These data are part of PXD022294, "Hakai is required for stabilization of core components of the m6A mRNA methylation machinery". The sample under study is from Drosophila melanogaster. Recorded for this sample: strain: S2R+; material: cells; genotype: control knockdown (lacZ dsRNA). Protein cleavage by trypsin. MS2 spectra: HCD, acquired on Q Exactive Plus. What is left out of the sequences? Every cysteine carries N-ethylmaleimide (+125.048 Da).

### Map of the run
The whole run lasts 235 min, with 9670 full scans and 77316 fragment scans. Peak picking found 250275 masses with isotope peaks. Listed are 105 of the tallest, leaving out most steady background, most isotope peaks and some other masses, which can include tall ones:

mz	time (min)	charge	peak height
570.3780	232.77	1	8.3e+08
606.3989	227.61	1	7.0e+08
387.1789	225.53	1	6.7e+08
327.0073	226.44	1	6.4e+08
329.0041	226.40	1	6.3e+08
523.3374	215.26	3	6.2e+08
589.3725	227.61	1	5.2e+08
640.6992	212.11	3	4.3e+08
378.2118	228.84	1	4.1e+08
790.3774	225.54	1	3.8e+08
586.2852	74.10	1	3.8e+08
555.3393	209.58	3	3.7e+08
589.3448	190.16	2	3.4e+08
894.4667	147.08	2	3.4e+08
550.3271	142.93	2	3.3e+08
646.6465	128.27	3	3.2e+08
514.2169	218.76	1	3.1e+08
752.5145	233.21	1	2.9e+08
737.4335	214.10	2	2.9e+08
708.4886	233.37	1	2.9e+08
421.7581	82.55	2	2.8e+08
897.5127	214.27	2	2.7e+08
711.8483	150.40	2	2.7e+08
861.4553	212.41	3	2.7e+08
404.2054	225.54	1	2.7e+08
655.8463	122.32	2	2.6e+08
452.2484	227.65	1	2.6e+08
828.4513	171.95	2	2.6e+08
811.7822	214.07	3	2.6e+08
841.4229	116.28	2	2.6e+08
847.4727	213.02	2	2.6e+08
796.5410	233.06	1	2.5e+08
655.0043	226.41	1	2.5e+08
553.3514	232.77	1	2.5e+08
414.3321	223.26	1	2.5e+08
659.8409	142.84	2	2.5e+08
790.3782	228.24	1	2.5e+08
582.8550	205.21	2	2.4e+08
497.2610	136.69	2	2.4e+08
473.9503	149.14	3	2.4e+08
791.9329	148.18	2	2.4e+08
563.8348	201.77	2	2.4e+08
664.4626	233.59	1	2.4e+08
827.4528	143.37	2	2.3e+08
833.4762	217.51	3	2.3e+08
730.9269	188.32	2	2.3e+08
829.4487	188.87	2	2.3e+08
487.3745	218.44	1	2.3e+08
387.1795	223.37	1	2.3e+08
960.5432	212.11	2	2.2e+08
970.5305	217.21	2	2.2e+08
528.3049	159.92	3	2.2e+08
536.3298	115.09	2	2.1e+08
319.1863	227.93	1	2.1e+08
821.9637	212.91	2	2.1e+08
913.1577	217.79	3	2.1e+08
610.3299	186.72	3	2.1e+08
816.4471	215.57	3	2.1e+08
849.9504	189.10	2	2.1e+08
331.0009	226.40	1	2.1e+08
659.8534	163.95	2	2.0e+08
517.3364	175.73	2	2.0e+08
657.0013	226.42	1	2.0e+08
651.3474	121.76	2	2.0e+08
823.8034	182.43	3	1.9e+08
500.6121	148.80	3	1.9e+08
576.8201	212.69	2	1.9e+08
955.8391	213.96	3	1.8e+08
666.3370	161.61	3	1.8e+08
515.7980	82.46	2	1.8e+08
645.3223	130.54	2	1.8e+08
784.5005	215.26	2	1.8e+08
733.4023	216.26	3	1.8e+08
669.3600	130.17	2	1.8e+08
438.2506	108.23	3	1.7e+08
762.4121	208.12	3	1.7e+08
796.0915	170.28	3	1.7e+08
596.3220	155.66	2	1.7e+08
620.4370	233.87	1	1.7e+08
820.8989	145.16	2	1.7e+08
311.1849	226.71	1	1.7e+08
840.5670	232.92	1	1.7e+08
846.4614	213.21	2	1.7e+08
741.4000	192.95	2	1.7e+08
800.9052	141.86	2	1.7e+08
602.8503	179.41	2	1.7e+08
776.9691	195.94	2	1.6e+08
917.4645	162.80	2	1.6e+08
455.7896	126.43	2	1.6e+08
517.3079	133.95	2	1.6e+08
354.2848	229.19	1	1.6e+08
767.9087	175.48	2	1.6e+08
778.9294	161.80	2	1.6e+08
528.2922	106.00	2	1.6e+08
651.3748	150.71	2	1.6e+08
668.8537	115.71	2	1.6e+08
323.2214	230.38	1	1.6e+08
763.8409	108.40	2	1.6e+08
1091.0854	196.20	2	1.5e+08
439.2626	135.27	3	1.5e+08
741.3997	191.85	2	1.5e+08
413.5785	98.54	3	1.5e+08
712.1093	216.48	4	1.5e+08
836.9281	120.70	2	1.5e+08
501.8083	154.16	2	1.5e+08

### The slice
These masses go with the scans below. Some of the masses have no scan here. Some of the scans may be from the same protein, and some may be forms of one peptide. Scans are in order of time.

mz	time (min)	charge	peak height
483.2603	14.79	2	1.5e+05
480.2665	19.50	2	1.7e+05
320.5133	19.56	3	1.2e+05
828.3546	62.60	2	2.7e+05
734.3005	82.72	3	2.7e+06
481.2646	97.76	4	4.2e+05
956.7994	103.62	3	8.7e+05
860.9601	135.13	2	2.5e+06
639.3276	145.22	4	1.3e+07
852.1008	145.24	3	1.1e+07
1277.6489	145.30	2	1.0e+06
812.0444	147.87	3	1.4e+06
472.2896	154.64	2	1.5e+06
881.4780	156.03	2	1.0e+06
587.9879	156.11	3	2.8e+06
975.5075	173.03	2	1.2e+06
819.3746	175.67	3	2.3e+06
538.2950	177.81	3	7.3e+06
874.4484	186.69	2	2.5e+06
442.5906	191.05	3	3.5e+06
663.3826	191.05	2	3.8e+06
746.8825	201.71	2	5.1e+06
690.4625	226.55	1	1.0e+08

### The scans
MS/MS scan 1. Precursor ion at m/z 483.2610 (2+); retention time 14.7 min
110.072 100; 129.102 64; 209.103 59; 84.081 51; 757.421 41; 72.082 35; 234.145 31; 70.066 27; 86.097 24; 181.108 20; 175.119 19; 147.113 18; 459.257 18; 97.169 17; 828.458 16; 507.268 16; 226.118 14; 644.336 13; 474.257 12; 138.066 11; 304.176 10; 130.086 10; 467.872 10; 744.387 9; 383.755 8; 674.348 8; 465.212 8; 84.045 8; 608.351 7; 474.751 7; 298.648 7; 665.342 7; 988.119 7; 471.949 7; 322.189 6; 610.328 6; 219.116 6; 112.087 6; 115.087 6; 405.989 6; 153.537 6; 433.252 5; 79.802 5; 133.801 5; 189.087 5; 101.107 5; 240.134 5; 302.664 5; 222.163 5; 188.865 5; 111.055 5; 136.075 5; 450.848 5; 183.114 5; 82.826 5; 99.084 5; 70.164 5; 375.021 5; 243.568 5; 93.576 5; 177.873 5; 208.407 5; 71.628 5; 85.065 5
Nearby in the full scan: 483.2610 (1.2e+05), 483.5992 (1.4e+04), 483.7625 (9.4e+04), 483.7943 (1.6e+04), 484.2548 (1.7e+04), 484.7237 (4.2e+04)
Rank 1: HALANPQSK
Reliability: 0.99
From: non-specific serine/threonine protein kinase (Gcn2, O61651)
Fragment matches: H immonium = 110.07 | y1-H2O = 129.10 | b2 = 209.10 | K-NH3 immonium = 84.08 | y7 = 757.42 | y2 = 234.15 | P immonium = 70.07 | L/I immonium = 86.10 | a2 = 181.11 | y1 = 147.11 | y4 = 459.26 | y8 = 828.46 | b5 = 507.27 | internal PQ = 226.12 | y6 = 644.34 | prec-H2O++ = 474.26 | b3-H2O = 304.18 | y1-NH3 = 130.09 | Q-NH3 immonium = 84.05 | prec-NH3++ = 474.75 | b3 = 322.19 | K immonium = 101.11 | b6++ = 302.66

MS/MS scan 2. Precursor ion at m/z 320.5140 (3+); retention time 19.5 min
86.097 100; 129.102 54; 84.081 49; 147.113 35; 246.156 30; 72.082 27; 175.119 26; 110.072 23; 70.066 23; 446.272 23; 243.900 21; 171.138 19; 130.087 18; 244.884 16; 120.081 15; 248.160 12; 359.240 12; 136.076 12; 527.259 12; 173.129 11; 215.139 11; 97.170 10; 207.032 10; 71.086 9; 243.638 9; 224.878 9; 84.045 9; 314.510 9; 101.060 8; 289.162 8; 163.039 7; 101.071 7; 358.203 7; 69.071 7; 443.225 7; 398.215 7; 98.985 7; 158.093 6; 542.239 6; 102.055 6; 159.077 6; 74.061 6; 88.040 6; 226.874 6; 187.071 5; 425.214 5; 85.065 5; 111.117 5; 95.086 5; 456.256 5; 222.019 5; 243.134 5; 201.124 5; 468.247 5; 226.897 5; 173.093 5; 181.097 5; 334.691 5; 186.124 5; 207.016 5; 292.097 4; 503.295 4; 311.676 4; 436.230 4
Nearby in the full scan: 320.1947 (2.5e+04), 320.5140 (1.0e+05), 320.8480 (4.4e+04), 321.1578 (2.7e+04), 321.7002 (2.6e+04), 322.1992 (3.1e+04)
Rank 1: GKGEAASLAR
Reliability: 0.99
From: non-specific serine/threonine protein kinase (Gcn2, O61651)
Fragment matches: L/I immonium = 86.10 | K-NH3 immonium = 84.08 | y2 = 246.16 | y1 = 175.12 | y4 = 446.27 | y3 = 359.24 | E-H2O immonium = 84.05 | prec-H2O+++ = 314.51 | b5 = 443.23 | y1-NH3 = 158.09 | E immonium = 102.06 | b5-H2O = 425.21 | b2 = 186.12

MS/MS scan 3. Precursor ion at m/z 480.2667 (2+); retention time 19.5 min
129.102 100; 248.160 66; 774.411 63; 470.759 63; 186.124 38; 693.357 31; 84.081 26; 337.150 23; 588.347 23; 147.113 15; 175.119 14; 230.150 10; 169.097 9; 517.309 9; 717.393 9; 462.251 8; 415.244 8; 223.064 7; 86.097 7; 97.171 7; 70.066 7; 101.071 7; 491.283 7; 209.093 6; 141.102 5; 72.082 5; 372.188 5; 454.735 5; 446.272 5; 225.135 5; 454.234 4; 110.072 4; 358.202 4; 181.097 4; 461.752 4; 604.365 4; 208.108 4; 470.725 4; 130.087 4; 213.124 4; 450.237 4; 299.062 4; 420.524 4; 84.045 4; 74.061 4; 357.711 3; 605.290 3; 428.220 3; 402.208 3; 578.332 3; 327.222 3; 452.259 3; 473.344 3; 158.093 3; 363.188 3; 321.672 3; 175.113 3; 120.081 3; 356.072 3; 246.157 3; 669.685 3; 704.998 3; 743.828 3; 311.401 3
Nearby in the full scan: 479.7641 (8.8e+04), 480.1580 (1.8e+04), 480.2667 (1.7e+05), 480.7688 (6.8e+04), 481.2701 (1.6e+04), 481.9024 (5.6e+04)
The same neutral mass as scan 2, in a different charge state and at about the same time. Shared peaks include that scan's b2, y1, y2 and y4.
Rank 1: GKGEAASLAR
Reliability: 0.99
From: non-specific serine/threonine protein kinase (Gcn2, O61651)
Fragment matches: y8 = 774.41 | b2 = 186.12 | K-NH3 immonium = 84.08 | y6 = 588.35 | y1 = 175.12 | b2-NH3 = 169.10 | y5 = 517.31 | y7 = 717.39 | L/I immonium = 86.10 | b4 = 372.19 | y4 = 446.27 | b3-H2O = 225.14 | E-H2O immonium = 84.05 | y1-NH3 = 158.09 | y2 = 246.16

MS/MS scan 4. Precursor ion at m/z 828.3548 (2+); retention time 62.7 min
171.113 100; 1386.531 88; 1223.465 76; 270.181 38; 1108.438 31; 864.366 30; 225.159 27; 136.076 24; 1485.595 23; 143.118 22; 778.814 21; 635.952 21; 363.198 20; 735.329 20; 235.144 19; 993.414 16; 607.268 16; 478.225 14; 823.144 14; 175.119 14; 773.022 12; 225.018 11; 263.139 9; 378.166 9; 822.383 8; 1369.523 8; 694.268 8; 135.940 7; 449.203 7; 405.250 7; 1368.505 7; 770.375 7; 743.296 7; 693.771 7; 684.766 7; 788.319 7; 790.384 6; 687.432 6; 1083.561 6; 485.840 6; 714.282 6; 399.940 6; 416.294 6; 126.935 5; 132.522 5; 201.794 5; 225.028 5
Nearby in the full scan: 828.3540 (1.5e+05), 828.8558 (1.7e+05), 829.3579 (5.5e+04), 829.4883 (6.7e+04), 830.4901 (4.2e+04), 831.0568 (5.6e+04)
Rank 1: VAVYDDEEQEDSTR
Reliability: 0.99
From: non-specific serine/threonine protein kinase (Gcn2, O61651)
Fragment matches: b2 = 171.11 | y11 = 1386.53 | y10 = 1223.47 | b3 = 270.18 | y9 = 1108.44 | y7 = 864.37 | Y immonium = 136.08 | y12 = 1485.60 | a2 = 143.12 | y13++ = 778.81 | y3 = 363.20 | y6 = 735.33 | internal VY-CO = 235.14 | y8 = 993.41 | y5 = 607.27 | y4 = 478.23 | y1 = 175.12 | internal VY = 263.14 | internal VYD = 378.17 | y11++ 13C = 694.27 | internal AVYD = 449.20 | y12++ = 743.30 | y11++ = 693.77 | y11-H2O++ = 684.77

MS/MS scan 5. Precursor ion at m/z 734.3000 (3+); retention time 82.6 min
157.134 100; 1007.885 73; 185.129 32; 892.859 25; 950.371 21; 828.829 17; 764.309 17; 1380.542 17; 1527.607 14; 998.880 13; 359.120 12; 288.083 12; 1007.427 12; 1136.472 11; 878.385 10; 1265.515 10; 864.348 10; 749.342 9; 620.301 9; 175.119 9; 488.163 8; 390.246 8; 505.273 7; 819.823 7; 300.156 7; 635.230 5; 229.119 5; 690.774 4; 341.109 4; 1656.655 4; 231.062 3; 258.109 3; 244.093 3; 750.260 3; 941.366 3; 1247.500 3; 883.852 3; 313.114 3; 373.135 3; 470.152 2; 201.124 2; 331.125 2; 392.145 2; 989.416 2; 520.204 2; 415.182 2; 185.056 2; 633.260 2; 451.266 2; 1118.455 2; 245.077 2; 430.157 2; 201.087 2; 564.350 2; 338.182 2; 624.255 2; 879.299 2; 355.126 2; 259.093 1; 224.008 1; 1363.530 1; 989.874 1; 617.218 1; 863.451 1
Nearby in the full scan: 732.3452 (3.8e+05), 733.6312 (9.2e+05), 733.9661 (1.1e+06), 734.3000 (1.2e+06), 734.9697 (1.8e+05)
Rank 1: unidentified

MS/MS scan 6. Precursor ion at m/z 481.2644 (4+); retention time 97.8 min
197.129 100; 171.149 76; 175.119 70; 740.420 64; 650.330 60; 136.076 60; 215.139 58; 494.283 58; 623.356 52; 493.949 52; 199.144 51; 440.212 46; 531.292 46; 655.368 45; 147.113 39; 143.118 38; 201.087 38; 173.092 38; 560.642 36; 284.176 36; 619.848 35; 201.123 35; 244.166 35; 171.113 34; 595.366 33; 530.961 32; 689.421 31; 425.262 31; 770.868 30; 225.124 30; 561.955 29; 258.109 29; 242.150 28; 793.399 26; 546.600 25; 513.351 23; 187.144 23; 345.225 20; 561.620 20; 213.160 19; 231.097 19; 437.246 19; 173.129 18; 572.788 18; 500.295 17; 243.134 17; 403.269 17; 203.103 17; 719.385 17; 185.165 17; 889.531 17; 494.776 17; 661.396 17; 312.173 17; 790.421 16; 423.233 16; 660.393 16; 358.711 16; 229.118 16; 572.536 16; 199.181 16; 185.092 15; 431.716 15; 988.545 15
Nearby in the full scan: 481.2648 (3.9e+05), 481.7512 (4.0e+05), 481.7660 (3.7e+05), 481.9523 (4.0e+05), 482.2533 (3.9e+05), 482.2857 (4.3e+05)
Rank 1: EIAEGLAHIHQQGIIHR
Reliability: 0.99
From: non-specific serine/threonine protein kinase (Gcn2, O61651)
Fragment matches: y1 = 175.12 | y13++ = 740.42 | a2 = 215.14 | y13+++ 13C = 494.28 | y13+++ = 493.95 | y11++ = 655.37 | y15+++ = 560.64 | y10++ = 619.85 | y5 = 595.37 | y3 = 425.26 | b2-H2O = 225.12 | internal AEG = 258.11 | internal GLA = 242.15 | y11+++ = 437.25 | b2 = 243.13 | y8++ = 494.78 | y8 = 988.55

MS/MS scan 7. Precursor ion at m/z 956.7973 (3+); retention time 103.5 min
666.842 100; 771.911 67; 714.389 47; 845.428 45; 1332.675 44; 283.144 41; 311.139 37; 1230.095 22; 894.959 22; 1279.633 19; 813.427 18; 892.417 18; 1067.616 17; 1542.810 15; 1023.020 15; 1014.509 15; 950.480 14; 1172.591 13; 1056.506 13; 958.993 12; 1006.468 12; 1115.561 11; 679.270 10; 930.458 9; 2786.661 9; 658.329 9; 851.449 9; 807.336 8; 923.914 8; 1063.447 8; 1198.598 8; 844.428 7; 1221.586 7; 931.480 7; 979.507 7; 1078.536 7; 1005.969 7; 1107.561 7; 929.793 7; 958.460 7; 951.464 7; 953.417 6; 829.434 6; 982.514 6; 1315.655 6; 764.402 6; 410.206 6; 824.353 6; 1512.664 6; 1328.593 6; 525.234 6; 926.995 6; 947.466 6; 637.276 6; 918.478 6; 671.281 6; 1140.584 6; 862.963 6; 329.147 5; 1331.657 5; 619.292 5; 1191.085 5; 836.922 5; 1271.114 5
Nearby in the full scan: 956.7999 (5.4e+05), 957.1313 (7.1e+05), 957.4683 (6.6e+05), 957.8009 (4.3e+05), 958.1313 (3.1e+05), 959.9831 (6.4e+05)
Rank 1: FYVDNGQQQVM[+15.9949]PLPQQQHPNTVQR
Reliability: 0.99
From: non-specific serine/threonine protein kinase (Gcn2, O61651)
Fragment matches: y11++ = 666.84 | y13++ = 771.91 | y6 = 714.39 | y14++ = 845.43 | y11 = 1332.68 | a2 = 283.14 | b2 = 311.14 | y21++ = 1230.10 | y15++ = 894.96 | y22++ = 1279.63 | y14-CH4SO++ = 813.43 | y13 = 1542.81 | y17++ = 1023.02 | y17-NH3++ = 1014.51 | y16-NH3++ = 950.48 | y20++ = 1172.59 | y16++ = 958.99 | y19++ = 1115.56 | b6-NH3 = 679.27 | y11-NH3++ = 658.33 | y7 = 851.45 | b7-NH3 = 807.34 | b9-NH3 = 1063.45 | y21-NH3++ = 1221.59 | y8 = 979.51 | y18-NH3++ = 1078.54 | y9 = 1107.56 | y11-NH3 = 1315.66 | b3 = 410.21 | b7 = 824.35 | b4 = 525.23 | y16-CH4SO++ = 927.00 | y20-CH4SO++ = 1140.58 | y15-CH4SO++ = 862.96 | internal VDN = 329.15 | internal PQQQH = 619.29 | y14-NH3++ = 836.92 | y22-NH3++ = 1271.11

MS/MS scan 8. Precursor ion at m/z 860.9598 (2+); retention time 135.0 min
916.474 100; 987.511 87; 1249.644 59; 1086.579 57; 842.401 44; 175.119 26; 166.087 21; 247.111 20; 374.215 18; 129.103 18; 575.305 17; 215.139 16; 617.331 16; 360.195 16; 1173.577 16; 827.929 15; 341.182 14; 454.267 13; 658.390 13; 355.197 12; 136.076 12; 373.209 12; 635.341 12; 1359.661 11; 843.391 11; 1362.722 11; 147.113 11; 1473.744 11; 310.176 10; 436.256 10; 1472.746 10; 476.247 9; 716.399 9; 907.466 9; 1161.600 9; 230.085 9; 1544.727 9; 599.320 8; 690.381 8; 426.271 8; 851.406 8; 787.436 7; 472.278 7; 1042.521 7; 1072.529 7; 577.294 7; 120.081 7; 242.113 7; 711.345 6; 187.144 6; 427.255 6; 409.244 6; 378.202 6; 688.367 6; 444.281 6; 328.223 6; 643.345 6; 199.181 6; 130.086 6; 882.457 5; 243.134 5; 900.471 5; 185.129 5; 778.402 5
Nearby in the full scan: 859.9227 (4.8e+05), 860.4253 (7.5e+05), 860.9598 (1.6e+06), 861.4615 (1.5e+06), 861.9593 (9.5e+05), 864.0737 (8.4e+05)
Rank 1: VGTTLYVAPELTGNASK
Reliability: 0.99
From: non-specific serine/threonine protein kinase (Gcn2, O61651)
Fragment matches: y9 = 916.47 | y10 = 987.51 | y12 = 1249.64 | y11 = 1086.58 | a2 = 129.10 | internal TL = 215.14 | b6-H2O = 617.33 | b4-H2O = 341.18 | b5-H2O = 454.27 | Y immonium = 136.08 | internal GTTL = 373.21 | b6 = 635.34 | y13 = 1362.72 | y1 = 147.11 | y5 = 476.25 | b7-H2O = 716.40 | y7 = 690.38 | b8-H2O = 787.44 | b5 = 472.28 | y6 = 577.29 | internal TL-CO = 187.14 | internal TLY = 378.20 | a5 = 444.28 | y1-NH3 = 130.09 | internal EL = 243.13
Looks chimeric with: VM[+15.9949]LWTDEGKGYLYK/2 at m/z 859.93, with b2 = 247.11 | y2 = 310.18 | b3 = 360.20 | y5 = 643.35 | y9 = 1072.53 | y10 = 1173.58 | y11 = 1359.66 | y12 = 1472.75

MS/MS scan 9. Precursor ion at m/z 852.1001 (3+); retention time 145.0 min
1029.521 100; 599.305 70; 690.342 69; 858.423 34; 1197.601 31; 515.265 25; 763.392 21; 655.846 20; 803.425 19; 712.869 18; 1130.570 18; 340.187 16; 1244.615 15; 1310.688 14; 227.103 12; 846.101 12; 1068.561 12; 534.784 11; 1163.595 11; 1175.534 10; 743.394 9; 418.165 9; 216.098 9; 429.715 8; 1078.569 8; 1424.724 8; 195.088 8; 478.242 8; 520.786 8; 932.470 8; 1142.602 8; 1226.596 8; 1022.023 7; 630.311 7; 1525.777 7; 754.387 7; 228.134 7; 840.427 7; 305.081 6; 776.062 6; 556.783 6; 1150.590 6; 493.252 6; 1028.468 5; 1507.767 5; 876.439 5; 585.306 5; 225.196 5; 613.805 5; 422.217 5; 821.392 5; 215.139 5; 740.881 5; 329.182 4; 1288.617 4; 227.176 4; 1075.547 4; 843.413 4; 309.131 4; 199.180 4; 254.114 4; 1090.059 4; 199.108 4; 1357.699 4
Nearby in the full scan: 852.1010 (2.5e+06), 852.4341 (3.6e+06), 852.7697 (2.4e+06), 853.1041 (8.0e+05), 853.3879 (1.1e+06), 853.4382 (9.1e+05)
Rank 1: GHNIAHLDPLEINTPELPGNSSTK
Reliability: 0.99
From: 2-oxoglutarate dehydrogenase, mitochondrial (Ogdh1, A0A9F2H0Z0)
Fragment matches: y10 = 1029.52 | b11++ = 599.31 | y7 = 690.34 | b8 = 858.42 | b11 = 1197.60 | y10++ = 515.27 | b14++ = 763.39 | b12++ = 655.85 | y8 = 803.43 | b13++ = 712.87 | y11 = 1130.57 | internal PLE = 340.19 | y12 = 1244.62 | b12 = 1310.69 | internal PE = 227.10 | prec-H2O+++ = 846.10 | b10 = 1068.56 | b10++ = 534.78 | b7 = 743.39 | internal NT = 216.10 | b8++ = 429.72 | b13 = 1424.72 | b2 = 195.09 | b9++ = 478.24 | y9 = 932.47 | y12-H2O = 1226.60 | b6 = 630.31 | b14 = 1525.78 | b14-H2O++ = 754.39 | internal NI = 228.13 | y11-H2O++ = 556.78 | b5 = 493.25 | b14-H2O = 1507.77 | b16++ = 876.44 | y12-H2O++ = 613.81 | b4 = 422.22 | internal INT = 329.18 | b3 = 309.13 | internal TP = 199.11 | y13 = 1357.70

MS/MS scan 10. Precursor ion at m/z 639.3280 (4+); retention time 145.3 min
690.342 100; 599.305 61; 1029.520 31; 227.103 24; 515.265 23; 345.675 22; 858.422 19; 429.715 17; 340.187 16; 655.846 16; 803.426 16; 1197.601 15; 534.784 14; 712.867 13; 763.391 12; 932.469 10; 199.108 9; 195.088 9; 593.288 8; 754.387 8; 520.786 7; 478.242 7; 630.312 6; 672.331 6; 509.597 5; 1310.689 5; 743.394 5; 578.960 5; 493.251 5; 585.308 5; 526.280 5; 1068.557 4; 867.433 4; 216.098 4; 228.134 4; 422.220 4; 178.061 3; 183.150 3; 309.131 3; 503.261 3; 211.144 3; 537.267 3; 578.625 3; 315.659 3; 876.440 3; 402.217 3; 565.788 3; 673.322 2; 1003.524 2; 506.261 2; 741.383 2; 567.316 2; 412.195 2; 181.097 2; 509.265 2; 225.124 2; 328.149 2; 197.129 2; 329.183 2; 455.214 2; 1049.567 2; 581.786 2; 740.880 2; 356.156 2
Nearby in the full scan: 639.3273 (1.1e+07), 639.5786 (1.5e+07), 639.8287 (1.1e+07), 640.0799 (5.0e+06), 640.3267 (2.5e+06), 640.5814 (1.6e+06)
Same neutral mass as scan 9, in a different charge state and at about the same time. Shared peaks include that scan's b13++, b14++, b16++, y7, y8, y9, y10 and y10++.
Rank 1: GHNIAHLDPLEINTPELPGNSSTK
Reliability: 0.99
From: 2-oxoglutarate dehydrogenase, mitochondrial (Ogdh1, A0A9F2H0Z0)
Fragment matches: y7 = 690.34 | b11++ = 599.31 | y10 = 1029.52 | internal PE = 227.10 | y10++ = 515.27 | y7++ = 345.68 | b8 = 858.42 | b8++ = 429.72 | internal PLE = 340.19 | b12++ = 655.85 | y8 = 803.43 | b11 = 1197.60 | b10++ = 534.78 | b13++ = 712.87 | b14++ = 763.39 | y9 = 932.47 | internal TP = 199.11 | b2 = 195.09 | y6 = 593.29 | b14-H2O++ = 754.39 | b9++ = 478.24 | b6 = 630.31 | y7-H2O = 672.33 | b12 = 1310.69 | b7 = 743.39 | b5 = 493.25 | b10 = 1068.56 | b16-H2O++ = 867.43 | internal NT = 216.10 | internal NI = 228.13 | internal PL-CO = 183.15 | b3 = 309.13 | internal PL = 211.14 | b6++ = 315.66 | b16++ = 876.44 | y8++ = 402.22 | y11++ = 565.79 | y7-NH3 = 673.32 | y10-H2O++ = 506.26 | internal PLEIN = 567.32 | internal TP-H2O = 181.10 | b14+++ = 509.27 | internal TPE = 328.15 | internal INT = 329.18 | internal DPLE = 455.21 | internal PGNS = 356.16

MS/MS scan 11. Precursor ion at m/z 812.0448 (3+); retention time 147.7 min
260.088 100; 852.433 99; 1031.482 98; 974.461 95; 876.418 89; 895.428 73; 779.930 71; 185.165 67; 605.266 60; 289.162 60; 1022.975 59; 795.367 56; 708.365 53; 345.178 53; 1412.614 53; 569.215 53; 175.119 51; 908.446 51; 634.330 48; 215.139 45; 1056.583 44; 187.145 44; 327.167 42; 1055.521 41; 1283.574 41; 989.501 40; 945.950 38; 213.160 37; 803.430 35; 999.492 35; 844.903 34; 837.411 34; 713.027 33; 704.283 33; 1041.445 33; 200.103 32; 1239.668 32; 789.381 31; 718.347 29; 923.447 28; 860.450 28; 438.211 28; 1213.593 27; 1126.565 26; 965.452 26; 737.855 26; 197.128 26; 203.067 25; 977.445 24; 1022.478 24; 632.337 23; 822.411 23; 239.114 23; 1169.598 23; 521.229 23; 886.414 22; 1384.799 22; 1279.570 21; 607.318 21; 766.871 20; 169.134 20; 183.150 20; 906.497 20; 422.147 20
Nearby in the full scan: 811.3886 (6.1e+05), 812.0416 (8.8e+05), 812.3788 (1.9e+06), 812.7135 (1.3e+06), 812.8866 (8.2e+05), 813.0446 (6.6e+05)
Rank 1: SDGLNGTTVDNFSHLSALGSGDNR
Reliability: 0.99
From: non-specific serine/threonine protein kinase (Gcn2, O61651)
Fragment matches: b3 = 260.09 | y20++ = 1031.48 | y19++ = 974.46 | y9 = 876.42 | y17++ = 895.43 | y6 = 605.27 | y2 = 289.16 | y20-NH3++ = 1022.98 | y15++ = 795.37 | y1 = 175.12 | y10 = 989.50 | y18++ = 945.95 | y16++ = 844.90 | y8 = 789.38 | y7 = 718.35 | y12 = 1213.59 | y11 = 1126.57 | y19-H2O++ = 965.45 | y14++ = 737.86 | b2 = 203.07 | y20-H2O++ = 1022.48 | y17-H2O++ = 886.41

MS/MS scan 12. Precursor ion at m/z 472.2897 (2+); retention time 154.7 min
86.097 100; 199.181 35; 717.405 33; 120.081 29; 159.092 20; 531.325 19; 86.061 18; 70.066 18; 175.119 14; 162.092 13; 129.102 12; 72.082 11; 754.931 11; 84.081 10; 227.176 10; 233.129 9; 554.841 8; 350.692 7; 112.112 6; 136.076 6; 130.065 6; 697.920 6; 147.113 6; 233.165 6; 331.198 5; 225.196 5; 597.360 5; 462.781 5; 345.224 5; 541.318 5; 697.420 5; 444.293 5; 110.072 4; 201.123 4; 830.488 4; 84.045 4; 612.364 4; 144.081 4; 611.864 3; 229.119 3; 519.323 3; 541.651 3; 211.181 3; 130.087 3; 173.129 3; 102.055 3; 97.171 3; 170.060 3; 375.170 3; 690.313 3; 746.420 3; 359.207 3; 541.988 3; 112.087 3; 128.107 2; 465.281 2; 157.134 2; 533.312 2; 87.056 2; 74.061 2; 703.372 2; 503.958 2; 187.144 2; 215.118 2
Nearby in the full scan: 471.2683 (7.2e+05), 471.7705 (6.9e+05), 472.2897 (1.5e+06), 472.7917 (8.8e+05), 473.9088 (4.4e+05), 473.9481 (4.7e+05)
Rank 1: LLWSVGIR
Reliability: 0.99
From: non-specific serine/threonine protein kinase (Gcn2, O61651)
Fragment matches: L/I immonium = 86.10 | a2 = 199.18 | y6 = 717.41 | W immonium = 159.09 | y5 = 531.33 | y1 = 175.12 | V immonium = 72.08 | b2 = 227.18 | y6-NH3++ = 350.69 | y3 = 345.22 | y4 = 444.29 | y7 = 830.49 | y6++ = 359.21 | R-NH3 immonium = 112.09

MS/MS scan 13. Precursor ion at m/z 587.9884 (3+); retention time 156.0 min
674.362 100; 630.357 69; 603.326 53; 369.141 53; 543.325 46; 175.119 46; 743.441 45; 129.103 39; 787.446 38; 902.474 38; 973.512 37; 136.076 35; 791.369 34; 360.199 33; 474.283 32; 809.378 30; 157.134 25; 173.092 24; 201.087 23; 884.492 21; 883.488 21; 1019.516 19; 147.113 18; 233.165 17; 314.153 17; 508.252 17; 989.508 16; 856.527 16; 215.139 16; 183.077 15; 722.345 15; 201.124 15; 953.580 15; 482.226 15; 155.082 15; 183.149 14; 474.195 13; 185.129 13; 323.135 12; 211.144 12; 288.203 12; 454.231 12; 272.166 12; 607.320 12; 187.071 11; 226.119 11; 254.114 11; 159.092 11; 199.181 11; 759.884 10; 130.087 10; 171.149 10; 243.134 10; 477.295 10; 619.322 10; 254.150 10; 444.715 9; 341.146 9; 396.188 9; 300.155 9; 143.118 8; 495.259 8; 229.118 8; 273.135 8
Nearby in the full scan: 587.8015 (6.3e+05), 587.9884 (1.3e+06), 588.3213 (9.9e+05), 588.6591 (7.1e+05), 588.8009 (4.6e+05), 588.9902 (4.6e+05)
Rank 1: HGAIEVDSPLLSPLSAR
Reliability: 0.99
From: non-specific serine/threonine protein kinase (Gcn2, O61651)
Fragment matches: y6 = 630.36 | y5 = 543.33 | y1 = 175.12 | y7 = 743.44 | b8-H2O = 791.37 | b8 = 809.38 | b10 = 1019.52 | b5 = 508.25 | y8 = 856.53 | b7 = 722.35 | y9 = 953.58 | y5++ = 272.17 | b6 = 607.32 | y9++ = 477.30 | b9-H2O++ = 444.72 | b8-H2O++ = 396.19

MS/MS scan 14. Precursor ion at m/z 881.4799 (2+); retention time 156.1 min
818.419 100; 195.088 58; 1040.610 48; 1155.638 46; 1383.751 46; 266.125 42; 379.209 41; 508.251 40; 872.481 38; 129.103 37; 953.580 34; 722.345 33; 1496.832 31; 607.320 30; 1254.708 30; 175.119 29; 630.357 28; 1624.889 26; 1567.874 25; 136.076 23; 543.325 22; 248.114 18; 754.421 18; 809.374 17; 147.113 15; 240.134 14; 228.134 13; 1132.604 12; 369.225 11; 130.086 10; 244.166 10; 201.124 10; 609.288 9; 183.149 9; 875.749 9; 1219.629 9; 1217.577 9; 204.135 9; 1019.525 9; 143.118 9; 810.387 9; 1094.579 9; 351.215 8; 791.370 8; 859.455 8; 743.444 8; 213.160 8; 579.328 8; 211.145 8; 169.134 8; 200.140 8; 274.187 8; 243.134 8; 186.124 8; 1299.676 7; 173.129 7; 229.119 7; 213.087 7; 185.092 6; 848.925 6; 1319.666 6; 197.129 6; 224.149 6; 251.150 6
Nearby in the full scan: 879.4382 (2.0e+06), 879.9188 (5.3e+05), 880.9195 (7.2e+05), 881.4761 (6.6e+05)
The same neutral mass as scan 13, in a different charge state and at about the same time. Shared peaks include scan 13's b7, b8, b10, y1, y5, y6, y7 and y9.
Rank 1: HGAIEVDSPLLSPLSAR
Reliability: 0.99
From: non-specific serine/threonine protein kinase (Gcn2, O61651)
Fragment matches: b2 = 195.09 | y10 = 1040.61 | y11 = 1155.64 | y13 = 1383.75 | b3 = 266.13 | b4 = 379.21 | b5 = 508.25 | prec-H2O++ = 872.48 | y9 = 953.58 | b7 = 722.35 | y14 = 1496.83 | b6 = 607.32 | y12 = 1254.71 | y1 = 175.12 | y6 = 630.36 | y16 = 1624.89 | y15 = 1567.87 | y5 = 543.33 | b3-H2O = 248.11 | b8 = 809.37 | b11 = 1132.60 | internal LS = 201.12 | internal PL-CO = 183.15 | b12 = 1219.63 | b10 = 1019.53 | a4 = 351.22 | b8-H2O = 791.37 | y7 = 743.44 | a6 = 579.33 | internal PL = 211.15 | internal IE = 243.13 | internal LS-CO = 173.13 | internal EV = 229.12 | internal SP = 185.09

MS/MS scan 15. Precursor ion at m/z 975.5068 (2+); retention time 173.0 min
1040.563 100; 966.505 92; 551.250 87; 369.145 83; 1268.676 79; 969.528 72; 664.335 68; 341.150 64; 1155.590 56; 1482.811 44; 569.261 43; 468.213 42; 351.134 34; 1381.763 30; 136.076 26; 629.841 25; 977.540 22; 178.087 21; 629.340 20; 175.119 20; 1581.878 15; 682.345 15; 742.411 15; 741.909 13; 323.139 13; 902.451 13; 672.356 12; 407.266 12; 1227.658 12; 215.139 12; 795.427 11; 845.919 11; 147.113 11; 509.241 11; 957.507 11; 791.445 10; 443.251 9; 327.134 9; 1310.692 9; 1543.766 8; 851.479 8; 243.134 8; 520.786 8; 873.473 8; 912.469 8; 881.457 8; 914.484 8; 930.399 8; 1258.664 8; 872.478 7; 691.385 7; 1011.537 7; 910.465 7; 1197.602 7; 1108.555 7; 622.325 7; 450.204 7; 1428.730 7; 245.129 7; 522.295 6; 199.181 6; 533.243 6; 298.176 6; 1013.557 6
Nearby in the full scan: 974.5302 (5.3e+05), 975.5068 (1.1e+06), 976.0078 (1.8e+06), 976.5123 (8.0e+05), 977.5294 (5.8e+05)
Rank 1: no reliable match

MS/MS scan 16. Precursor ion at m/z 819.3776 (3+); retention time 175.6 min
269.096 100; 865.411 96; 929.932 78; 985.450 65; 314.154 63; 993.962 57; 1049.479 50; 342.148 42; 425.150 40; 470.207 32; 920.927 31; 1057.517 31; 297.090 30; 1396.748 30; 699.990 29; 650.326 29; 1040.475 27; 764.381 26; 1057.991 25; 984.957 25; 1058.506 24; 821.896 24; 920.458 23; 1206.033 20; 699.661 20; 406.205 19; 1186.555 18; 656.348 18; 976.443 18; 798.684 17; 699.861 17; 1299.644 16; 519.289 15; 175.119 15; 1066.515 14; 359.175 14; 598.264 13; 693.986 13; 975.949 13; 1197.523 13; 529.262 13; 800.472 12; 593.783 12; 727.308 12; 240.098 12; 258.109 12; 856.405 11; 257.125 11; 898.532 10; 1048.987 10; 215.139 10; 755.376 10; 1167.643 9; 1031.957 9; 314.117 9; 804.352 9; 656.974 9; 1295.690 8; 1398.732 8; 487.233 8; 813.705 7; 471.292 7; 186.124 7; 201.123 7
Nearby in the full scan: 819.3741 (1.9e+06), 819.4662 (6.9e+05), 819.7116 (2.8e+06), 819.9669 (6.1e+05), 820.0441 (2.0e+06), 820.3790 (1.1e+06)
Rank 1: CLQQESDEVLEHTYHLGSSR
Reliability: 0.99
From: non-specific serine/threonine protein kinase (Gcn2, O61651)
Fragment matches: y15++ = 865.41 | y16++ = 929.93 | y17-NH3++ = 985.45 | a2 = 314.15 | y17++ = 993.96 | y18-NH3++ = 1049.48 | b2 = 342.15 | b3 = 470.21 | y16-H2O++ = 920.93 | y9 = 1057.52 | y11++ = 650.33 | y13++ = 764.38 | y18++ = 1057.99 | y17-H2O++ = 984.96 | y14++ = 821.90 | y8 = 920.46 | y4 = 406.21 | y10 = 1186.56 | y6 = 656.35 | y12++ = 699.86 | y11 = 1299.64 | y5 = 519.29 | y1 = 175.12 | b4 = 598.26 | y9++ = 529.26 | y10++ = 593.78 | b5 = 727.31 | internal QE-H2O = 240.10 | internal QE = 258.11 | y15-H2O++ = 856.41 | internal QQ = 257.13 | y18-H2O++ = 1048.99 | y13-H2O++ = 755.38 | prec-NH3+++ = 813.71

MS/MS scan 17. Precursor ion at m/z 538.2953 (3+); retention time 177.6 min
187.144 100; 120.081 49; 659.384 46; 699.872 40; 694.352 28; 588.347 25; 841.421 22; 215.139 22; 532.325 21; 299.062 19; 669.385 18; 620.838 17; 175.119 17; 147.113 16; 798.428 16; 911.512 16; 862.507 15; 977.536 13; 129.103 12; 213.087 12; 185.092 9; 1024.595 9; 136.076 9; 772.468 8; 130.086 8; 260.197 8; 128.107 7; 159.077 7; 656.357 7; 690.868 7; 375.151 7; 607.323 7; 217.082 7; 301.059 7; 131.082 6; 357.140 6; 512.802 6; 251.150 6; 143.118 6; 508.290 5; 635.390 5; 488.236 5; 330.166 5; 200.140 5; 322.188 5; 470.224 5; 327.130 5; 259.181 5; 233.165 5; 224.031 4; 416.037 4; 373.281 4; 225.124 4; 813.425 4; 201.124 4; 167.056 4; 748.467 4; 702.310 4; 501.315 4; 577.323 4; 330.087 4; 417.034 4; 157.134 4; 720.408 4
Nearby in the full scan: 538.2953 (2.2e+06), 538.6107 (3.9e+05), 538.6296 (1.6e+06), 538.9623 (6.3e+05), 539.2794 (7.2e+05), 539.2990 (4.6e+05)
Rank 1: TLSASELLEHPFLR
Reliability: 0.99
From: non-specific serine/threonine protein kinase (Gcn2, O61651)
Fragment matches: a2 = 187.14 | F immonium = 120.08 | y12++ = 699.87 | b2 = 215.14 | y4 = 532.33 | y5 = 669.39 | y10++ = 620.84 | y1 = 175.12 | y6 = 798.43 | y7 = 911.51 | y8 = 1024.60 | internal SA = 159.08 | y11++ = 656.36 | y12-H2O++ = 690.87 | internal SASE = 375.15 | internal SE = 217.08 | internal SA-CO = 131.08 | y8++ = 512.80 | internal SEL = 330.17 | internal LS = 201.12 | y9++ = 577.32

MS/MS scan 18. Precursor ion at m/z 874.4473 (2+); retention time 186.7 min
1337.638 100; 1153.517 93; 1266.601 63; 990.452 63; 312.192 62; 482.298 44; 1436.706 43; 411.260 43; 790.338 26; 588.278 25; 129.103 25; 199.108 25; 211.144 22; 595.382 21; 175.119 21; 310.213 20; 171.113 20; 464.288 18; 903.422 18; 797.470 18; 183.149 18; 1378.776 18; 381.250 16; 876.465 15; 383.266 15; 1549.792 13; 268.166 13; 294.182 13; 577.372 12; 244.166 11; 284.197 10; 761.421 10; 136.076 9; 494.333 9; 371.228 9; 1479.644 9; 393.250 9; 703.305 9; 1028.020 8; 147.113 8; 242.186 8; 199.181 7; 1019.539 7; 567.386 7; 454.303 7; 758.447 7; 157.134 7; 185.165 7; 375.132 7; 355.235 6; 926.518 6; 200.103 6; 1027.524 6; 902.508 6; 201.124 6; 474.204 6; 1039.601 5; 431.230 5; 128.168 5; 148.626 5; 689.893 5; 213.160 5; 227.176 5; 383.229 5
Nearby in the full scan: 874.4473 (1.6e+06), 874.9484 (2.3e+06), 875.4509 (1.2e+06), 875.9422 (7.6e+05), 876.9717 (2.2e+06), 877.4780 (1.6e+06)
Rank 1: TPIVALYSISDSYYR
Reliability: 0.99
From: non-specific serine/threonine protein kinase (Gcn2, O61651)
Fragment matches: y11 = 1337.64 | y9 = 1153.52 | y10 = 1266.60 | y8 = 990.45 | b3 = 312.19 | b5 = 482.30 | y12 = 1436.71 | b4 = 411.26 | y6 = 790.34 | y4 = 588.28 | b2 = 199.11 | internal PI = 211.14 | b6 = 595.38 | y1 = 175.12 | internal PIV = 310.21 | a2 = 171.11 | b5-H2O = 464.29 | y7 = 903.42 | internal PI-CO = 183.15 | internal PIVA = 381.25 | a4 = 383.27 | y13 = 1549.79 | b3-H2O = 294.18 | b6-H2O = 577.37 | a3 = 284.20 | Y immonium = 136.08 | internal PIVAL = 494.33 | b4-H2O = 393.25 | y5 = 703.31 | a6 = 567.39 | a5 = 454.30 | b7 = 758.45 | internal IV-CO = 185.17 | internal SI = 201.12 | internal IV = 213.16

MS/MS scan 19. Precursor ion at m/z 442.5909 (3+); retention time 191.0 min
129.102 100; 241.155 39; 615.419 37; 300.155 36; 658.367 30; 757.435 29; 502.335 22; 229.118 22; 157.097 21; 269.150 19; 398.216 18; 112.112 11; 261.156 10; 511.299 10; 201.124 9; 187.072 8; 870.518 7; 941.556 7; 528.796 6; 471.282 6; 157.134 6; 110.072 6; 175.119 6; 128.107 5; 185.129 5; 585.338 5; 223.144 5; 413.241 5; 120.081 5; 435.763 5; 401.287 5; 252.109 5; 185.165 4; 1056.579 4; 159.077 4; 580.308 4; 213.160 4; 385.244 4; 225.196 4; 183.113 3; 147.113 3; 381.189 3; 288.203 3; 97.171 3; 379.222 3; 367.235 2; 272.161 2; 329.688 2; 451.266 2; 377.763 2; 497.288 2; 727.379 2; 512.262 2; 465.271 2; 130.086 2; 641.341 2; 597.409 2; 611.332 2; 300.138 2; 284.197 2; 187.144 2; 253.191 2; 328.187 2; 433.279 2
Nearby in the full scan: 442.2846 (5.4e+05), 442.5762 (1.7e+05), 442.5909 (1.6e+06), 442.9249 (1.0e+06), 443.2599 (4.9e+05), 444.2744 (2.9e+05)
Rank 1: GVLDALVFLHNK
Reliability: 0.99
From: non-specific serine/threonine protein kinase (Gcn2, O61651)
Fragment matches: a2 = 129.10 | internal LDA = 300.16 | y5 = 658.37 | y6 = 757.44 | internal LD = 229.12 | b2 = 157.10 | y3 = 398.22 | y2 = 261.16 | y4 = 511.30 | internal LD-CO = 201.12 | internal DA = 187.07 | y7 = 870.52 | y8 = 941.56 | y9++ = 528.80 | y8++ = 471.28 | internal AL-CO = 157.13 | H immonium = 110.07 | internal AL = 185.13 | y10++ = 585.34 | internal LDAL = 413.24 | F immonium = 120.08 | y7++ = 435.76 | internal HN = 252.11 | internal VL-CO = 185.17 | y9 = 1056.58 | internal DA-CO = 159.08 | internal VL = 213.16 | y1 = 147.11 | y3-NH3 = 381.19 | y6++ = 379.22 | y5++ = 329.69 | internal VFLH = 497.29 | internal FLHN = 512.26 | y1-NH3 = 130.09 | y5-NH3 = 641.34 | internal ALV = 284.20 | internal VLD = 328.19

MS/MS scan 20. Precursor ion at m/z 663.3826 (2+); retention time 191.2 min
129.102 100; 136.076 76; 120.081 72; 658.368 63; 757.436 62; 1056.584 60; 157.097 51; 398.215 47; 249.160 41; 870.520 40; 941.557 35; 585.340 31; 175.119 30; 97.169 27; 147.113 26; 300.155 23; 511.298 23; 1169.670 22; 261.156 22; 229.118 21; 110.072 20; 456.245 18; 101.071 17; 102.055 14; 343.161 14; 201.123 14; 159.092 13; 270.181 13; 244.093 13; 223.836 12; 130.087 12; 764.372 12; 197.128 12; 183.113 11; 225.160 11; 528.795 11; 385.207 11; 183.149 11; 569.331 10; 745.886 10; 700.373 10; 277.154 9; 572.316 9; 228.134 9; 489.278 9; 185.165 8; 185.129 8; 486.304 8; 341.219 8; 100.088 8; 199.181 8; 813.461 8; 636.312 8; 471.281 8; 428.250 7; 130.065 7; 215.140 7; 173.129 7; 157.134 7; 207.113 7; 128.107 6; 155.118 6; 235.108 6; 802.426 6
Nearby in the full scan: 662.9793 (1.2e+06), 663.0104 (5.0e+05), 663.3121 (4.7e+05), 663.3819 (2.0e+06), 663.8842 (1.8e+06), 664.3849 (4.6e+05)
Same neutral mass as scan 19, in a different charge state and at about the same time. Recurring here: that scan's y5, y6, y7, y8, y8++, y9, y9++ and y10++.
Rank 1: GVLDALVFLHNK
Reliability: 0.99
From: non-specific serine/threonine protein kinase (Gcn2, O61651)
Fragment matches: a2 = 129.10 | F immonium = 120.08 | y5 = 658.37 | y6 = 757.44 | y9 = 1056.58 | b2 = 157.10 | y3 = 398.22 | y7 = 870.52 | y8 = 941.56 | y10++ = 585.34 | y1 = 147.11 | internal LDA = 300.16 | y4 = 511.30 | y10 = 1169.67 | y2 = 261.16 | internal LD = 229.12 | H immonium = 110.07 | b5 = 456.25 | internal LD-CO = 201.12 | b3 = 270.18 | y1-NH3 = 130.09 | y9++ = 528.80 | b4 = 385.21 | b6 = 569.33 | internal AL = 185.13 | y8++ = 471.28 | a5 = 428.25 | internal AL-CO = 157.13

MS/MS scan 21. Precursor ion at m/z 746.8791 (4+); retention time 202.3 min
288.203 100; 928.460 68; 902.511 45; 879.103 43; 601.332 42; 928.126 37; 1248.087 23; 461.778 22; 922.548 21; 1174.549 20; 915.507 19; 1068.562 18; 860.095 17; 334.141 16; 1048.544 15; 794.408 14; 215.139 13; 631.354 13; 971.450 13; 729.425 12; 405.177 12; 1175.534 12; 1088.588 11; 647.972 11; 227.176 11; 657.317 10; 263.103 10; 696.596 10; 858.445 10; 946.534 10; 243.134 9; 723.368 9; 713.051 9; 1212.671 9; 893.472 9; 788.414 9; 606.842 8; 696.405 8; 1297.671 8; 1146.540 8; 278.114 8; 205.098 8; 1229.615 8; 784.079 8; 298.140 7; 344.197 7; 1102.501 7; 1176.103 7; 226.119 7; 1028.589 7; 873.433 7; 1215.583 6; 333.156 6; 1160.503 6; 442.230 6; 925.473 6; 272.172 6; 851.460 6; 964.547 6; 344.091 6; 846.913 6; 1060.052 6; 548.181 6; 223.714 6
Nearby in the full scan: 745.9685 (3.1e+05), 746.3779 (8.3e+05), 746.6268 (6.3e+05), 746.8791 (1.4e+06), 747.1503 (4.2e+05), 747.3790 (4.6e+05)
Rank 1: SIFGCDVEDLRPQANPSLWKPTDIR selected as M+2
Reliability: 0.99
From: non-specific serine/threonine protein kinase (Gcn2, O61651)
Fragment matches: y2 = 288.20 | y23+++ 13C = 928.46 | y22+++ = 879.10 | y5 = 601.33 | y23+++ = 928.13 | y7 = 915.51 | y18++ = 1068.56 | y21+++ = 860.10 | y16+++ = 631.35 | y6 = 729.43 | y16++ = 946.53 | y10 = 1212.67 | y10++ = 606.84 | y20+++ = 784.08 | y8 = 1028.59 | internal KPTD = 442.23 | y18-NH3++ = 1060.05 | internal FGCD = 548.18

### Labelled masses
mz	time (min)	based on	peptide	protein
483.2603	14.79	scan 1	HALANPQSK	Gcn2
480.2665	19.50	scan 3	GKGEAASLAR	Gcn2
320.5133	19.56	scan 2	GKGEAASLAR	Gcn2
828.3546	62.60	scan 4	VAVYDDEEQEDSTR	Gcn2
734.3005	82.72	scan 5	unknown	-
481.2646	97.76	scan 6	EIAEGLAHIHQQGIIHR	Gcn2
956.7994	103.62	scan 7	FYVDNGQQQVM[+15.9949]PLPQQQHPNTVQR	Gcn2
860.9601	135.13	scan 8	VGTTLYVAPELTGNASK	Gcn2
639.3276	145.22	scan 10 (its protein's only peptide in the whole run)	GHNIAHLDPLEINTPELPGNSSTK	Ogdh1 (rests on one peptide)
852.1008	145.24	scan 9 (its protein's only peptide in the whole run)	GHNIAHLDPLEINTPELPGNSSTK	Ogdh1 (rests on one peptide)
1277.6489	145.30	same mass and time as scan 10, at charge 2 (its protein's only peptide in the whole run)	GHNIAHLDPLEINTPELPGNSSTK	Ogdh1 (rests on one peptide)
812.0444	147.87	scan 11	SDGLNGTTVDNFSHLSALGSGDNR	Gcn2
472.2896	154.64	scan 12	LLWSVGIR	Gcn2
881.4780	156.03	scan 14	HGAIEVDSPLLSPLSAR	Gcn2
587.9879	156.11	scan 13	HGAIEVDSPLLSPLSAR	Gcn2
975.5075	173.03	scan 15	unknown	-
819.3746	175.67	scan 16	CLQQESDEVLEHTYHLGSSR	Gcn2
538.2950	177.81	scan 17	TLSASELLEHPFLR	Gcn2
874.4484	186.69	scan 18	TPIVALYSISDSYYR	Gcn2
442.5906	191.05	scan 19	GVLDALVFLHNK	Gcn2
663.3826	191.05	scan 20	GVLDALVFLHNK	Gcn2
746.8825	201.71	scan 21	SIFGCDVEDLRPQANPSLWKPTDIR selected as M+2	Gcn2
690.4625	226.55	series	likely a PEG-type polymer or detergent, one of a series with steps of C2H4O	-

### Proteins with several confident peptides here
- Scans 1, 2, 3, 4, 6, 7, 8, 11, 12, 13, 14, 16, 17, 18, 19, 20 and 21: 14 peptides of non-specific serine/threonine protein kinase (Gcn2, O61651). These scans cover residues 23-47, 375-386, 463-500, 668-681, 727-743, 798-814, 914-922, 931-950, 985-1001, 1196-1205, 1343-1350, 1414-1437 and 1572-1586 of its 1589 residues.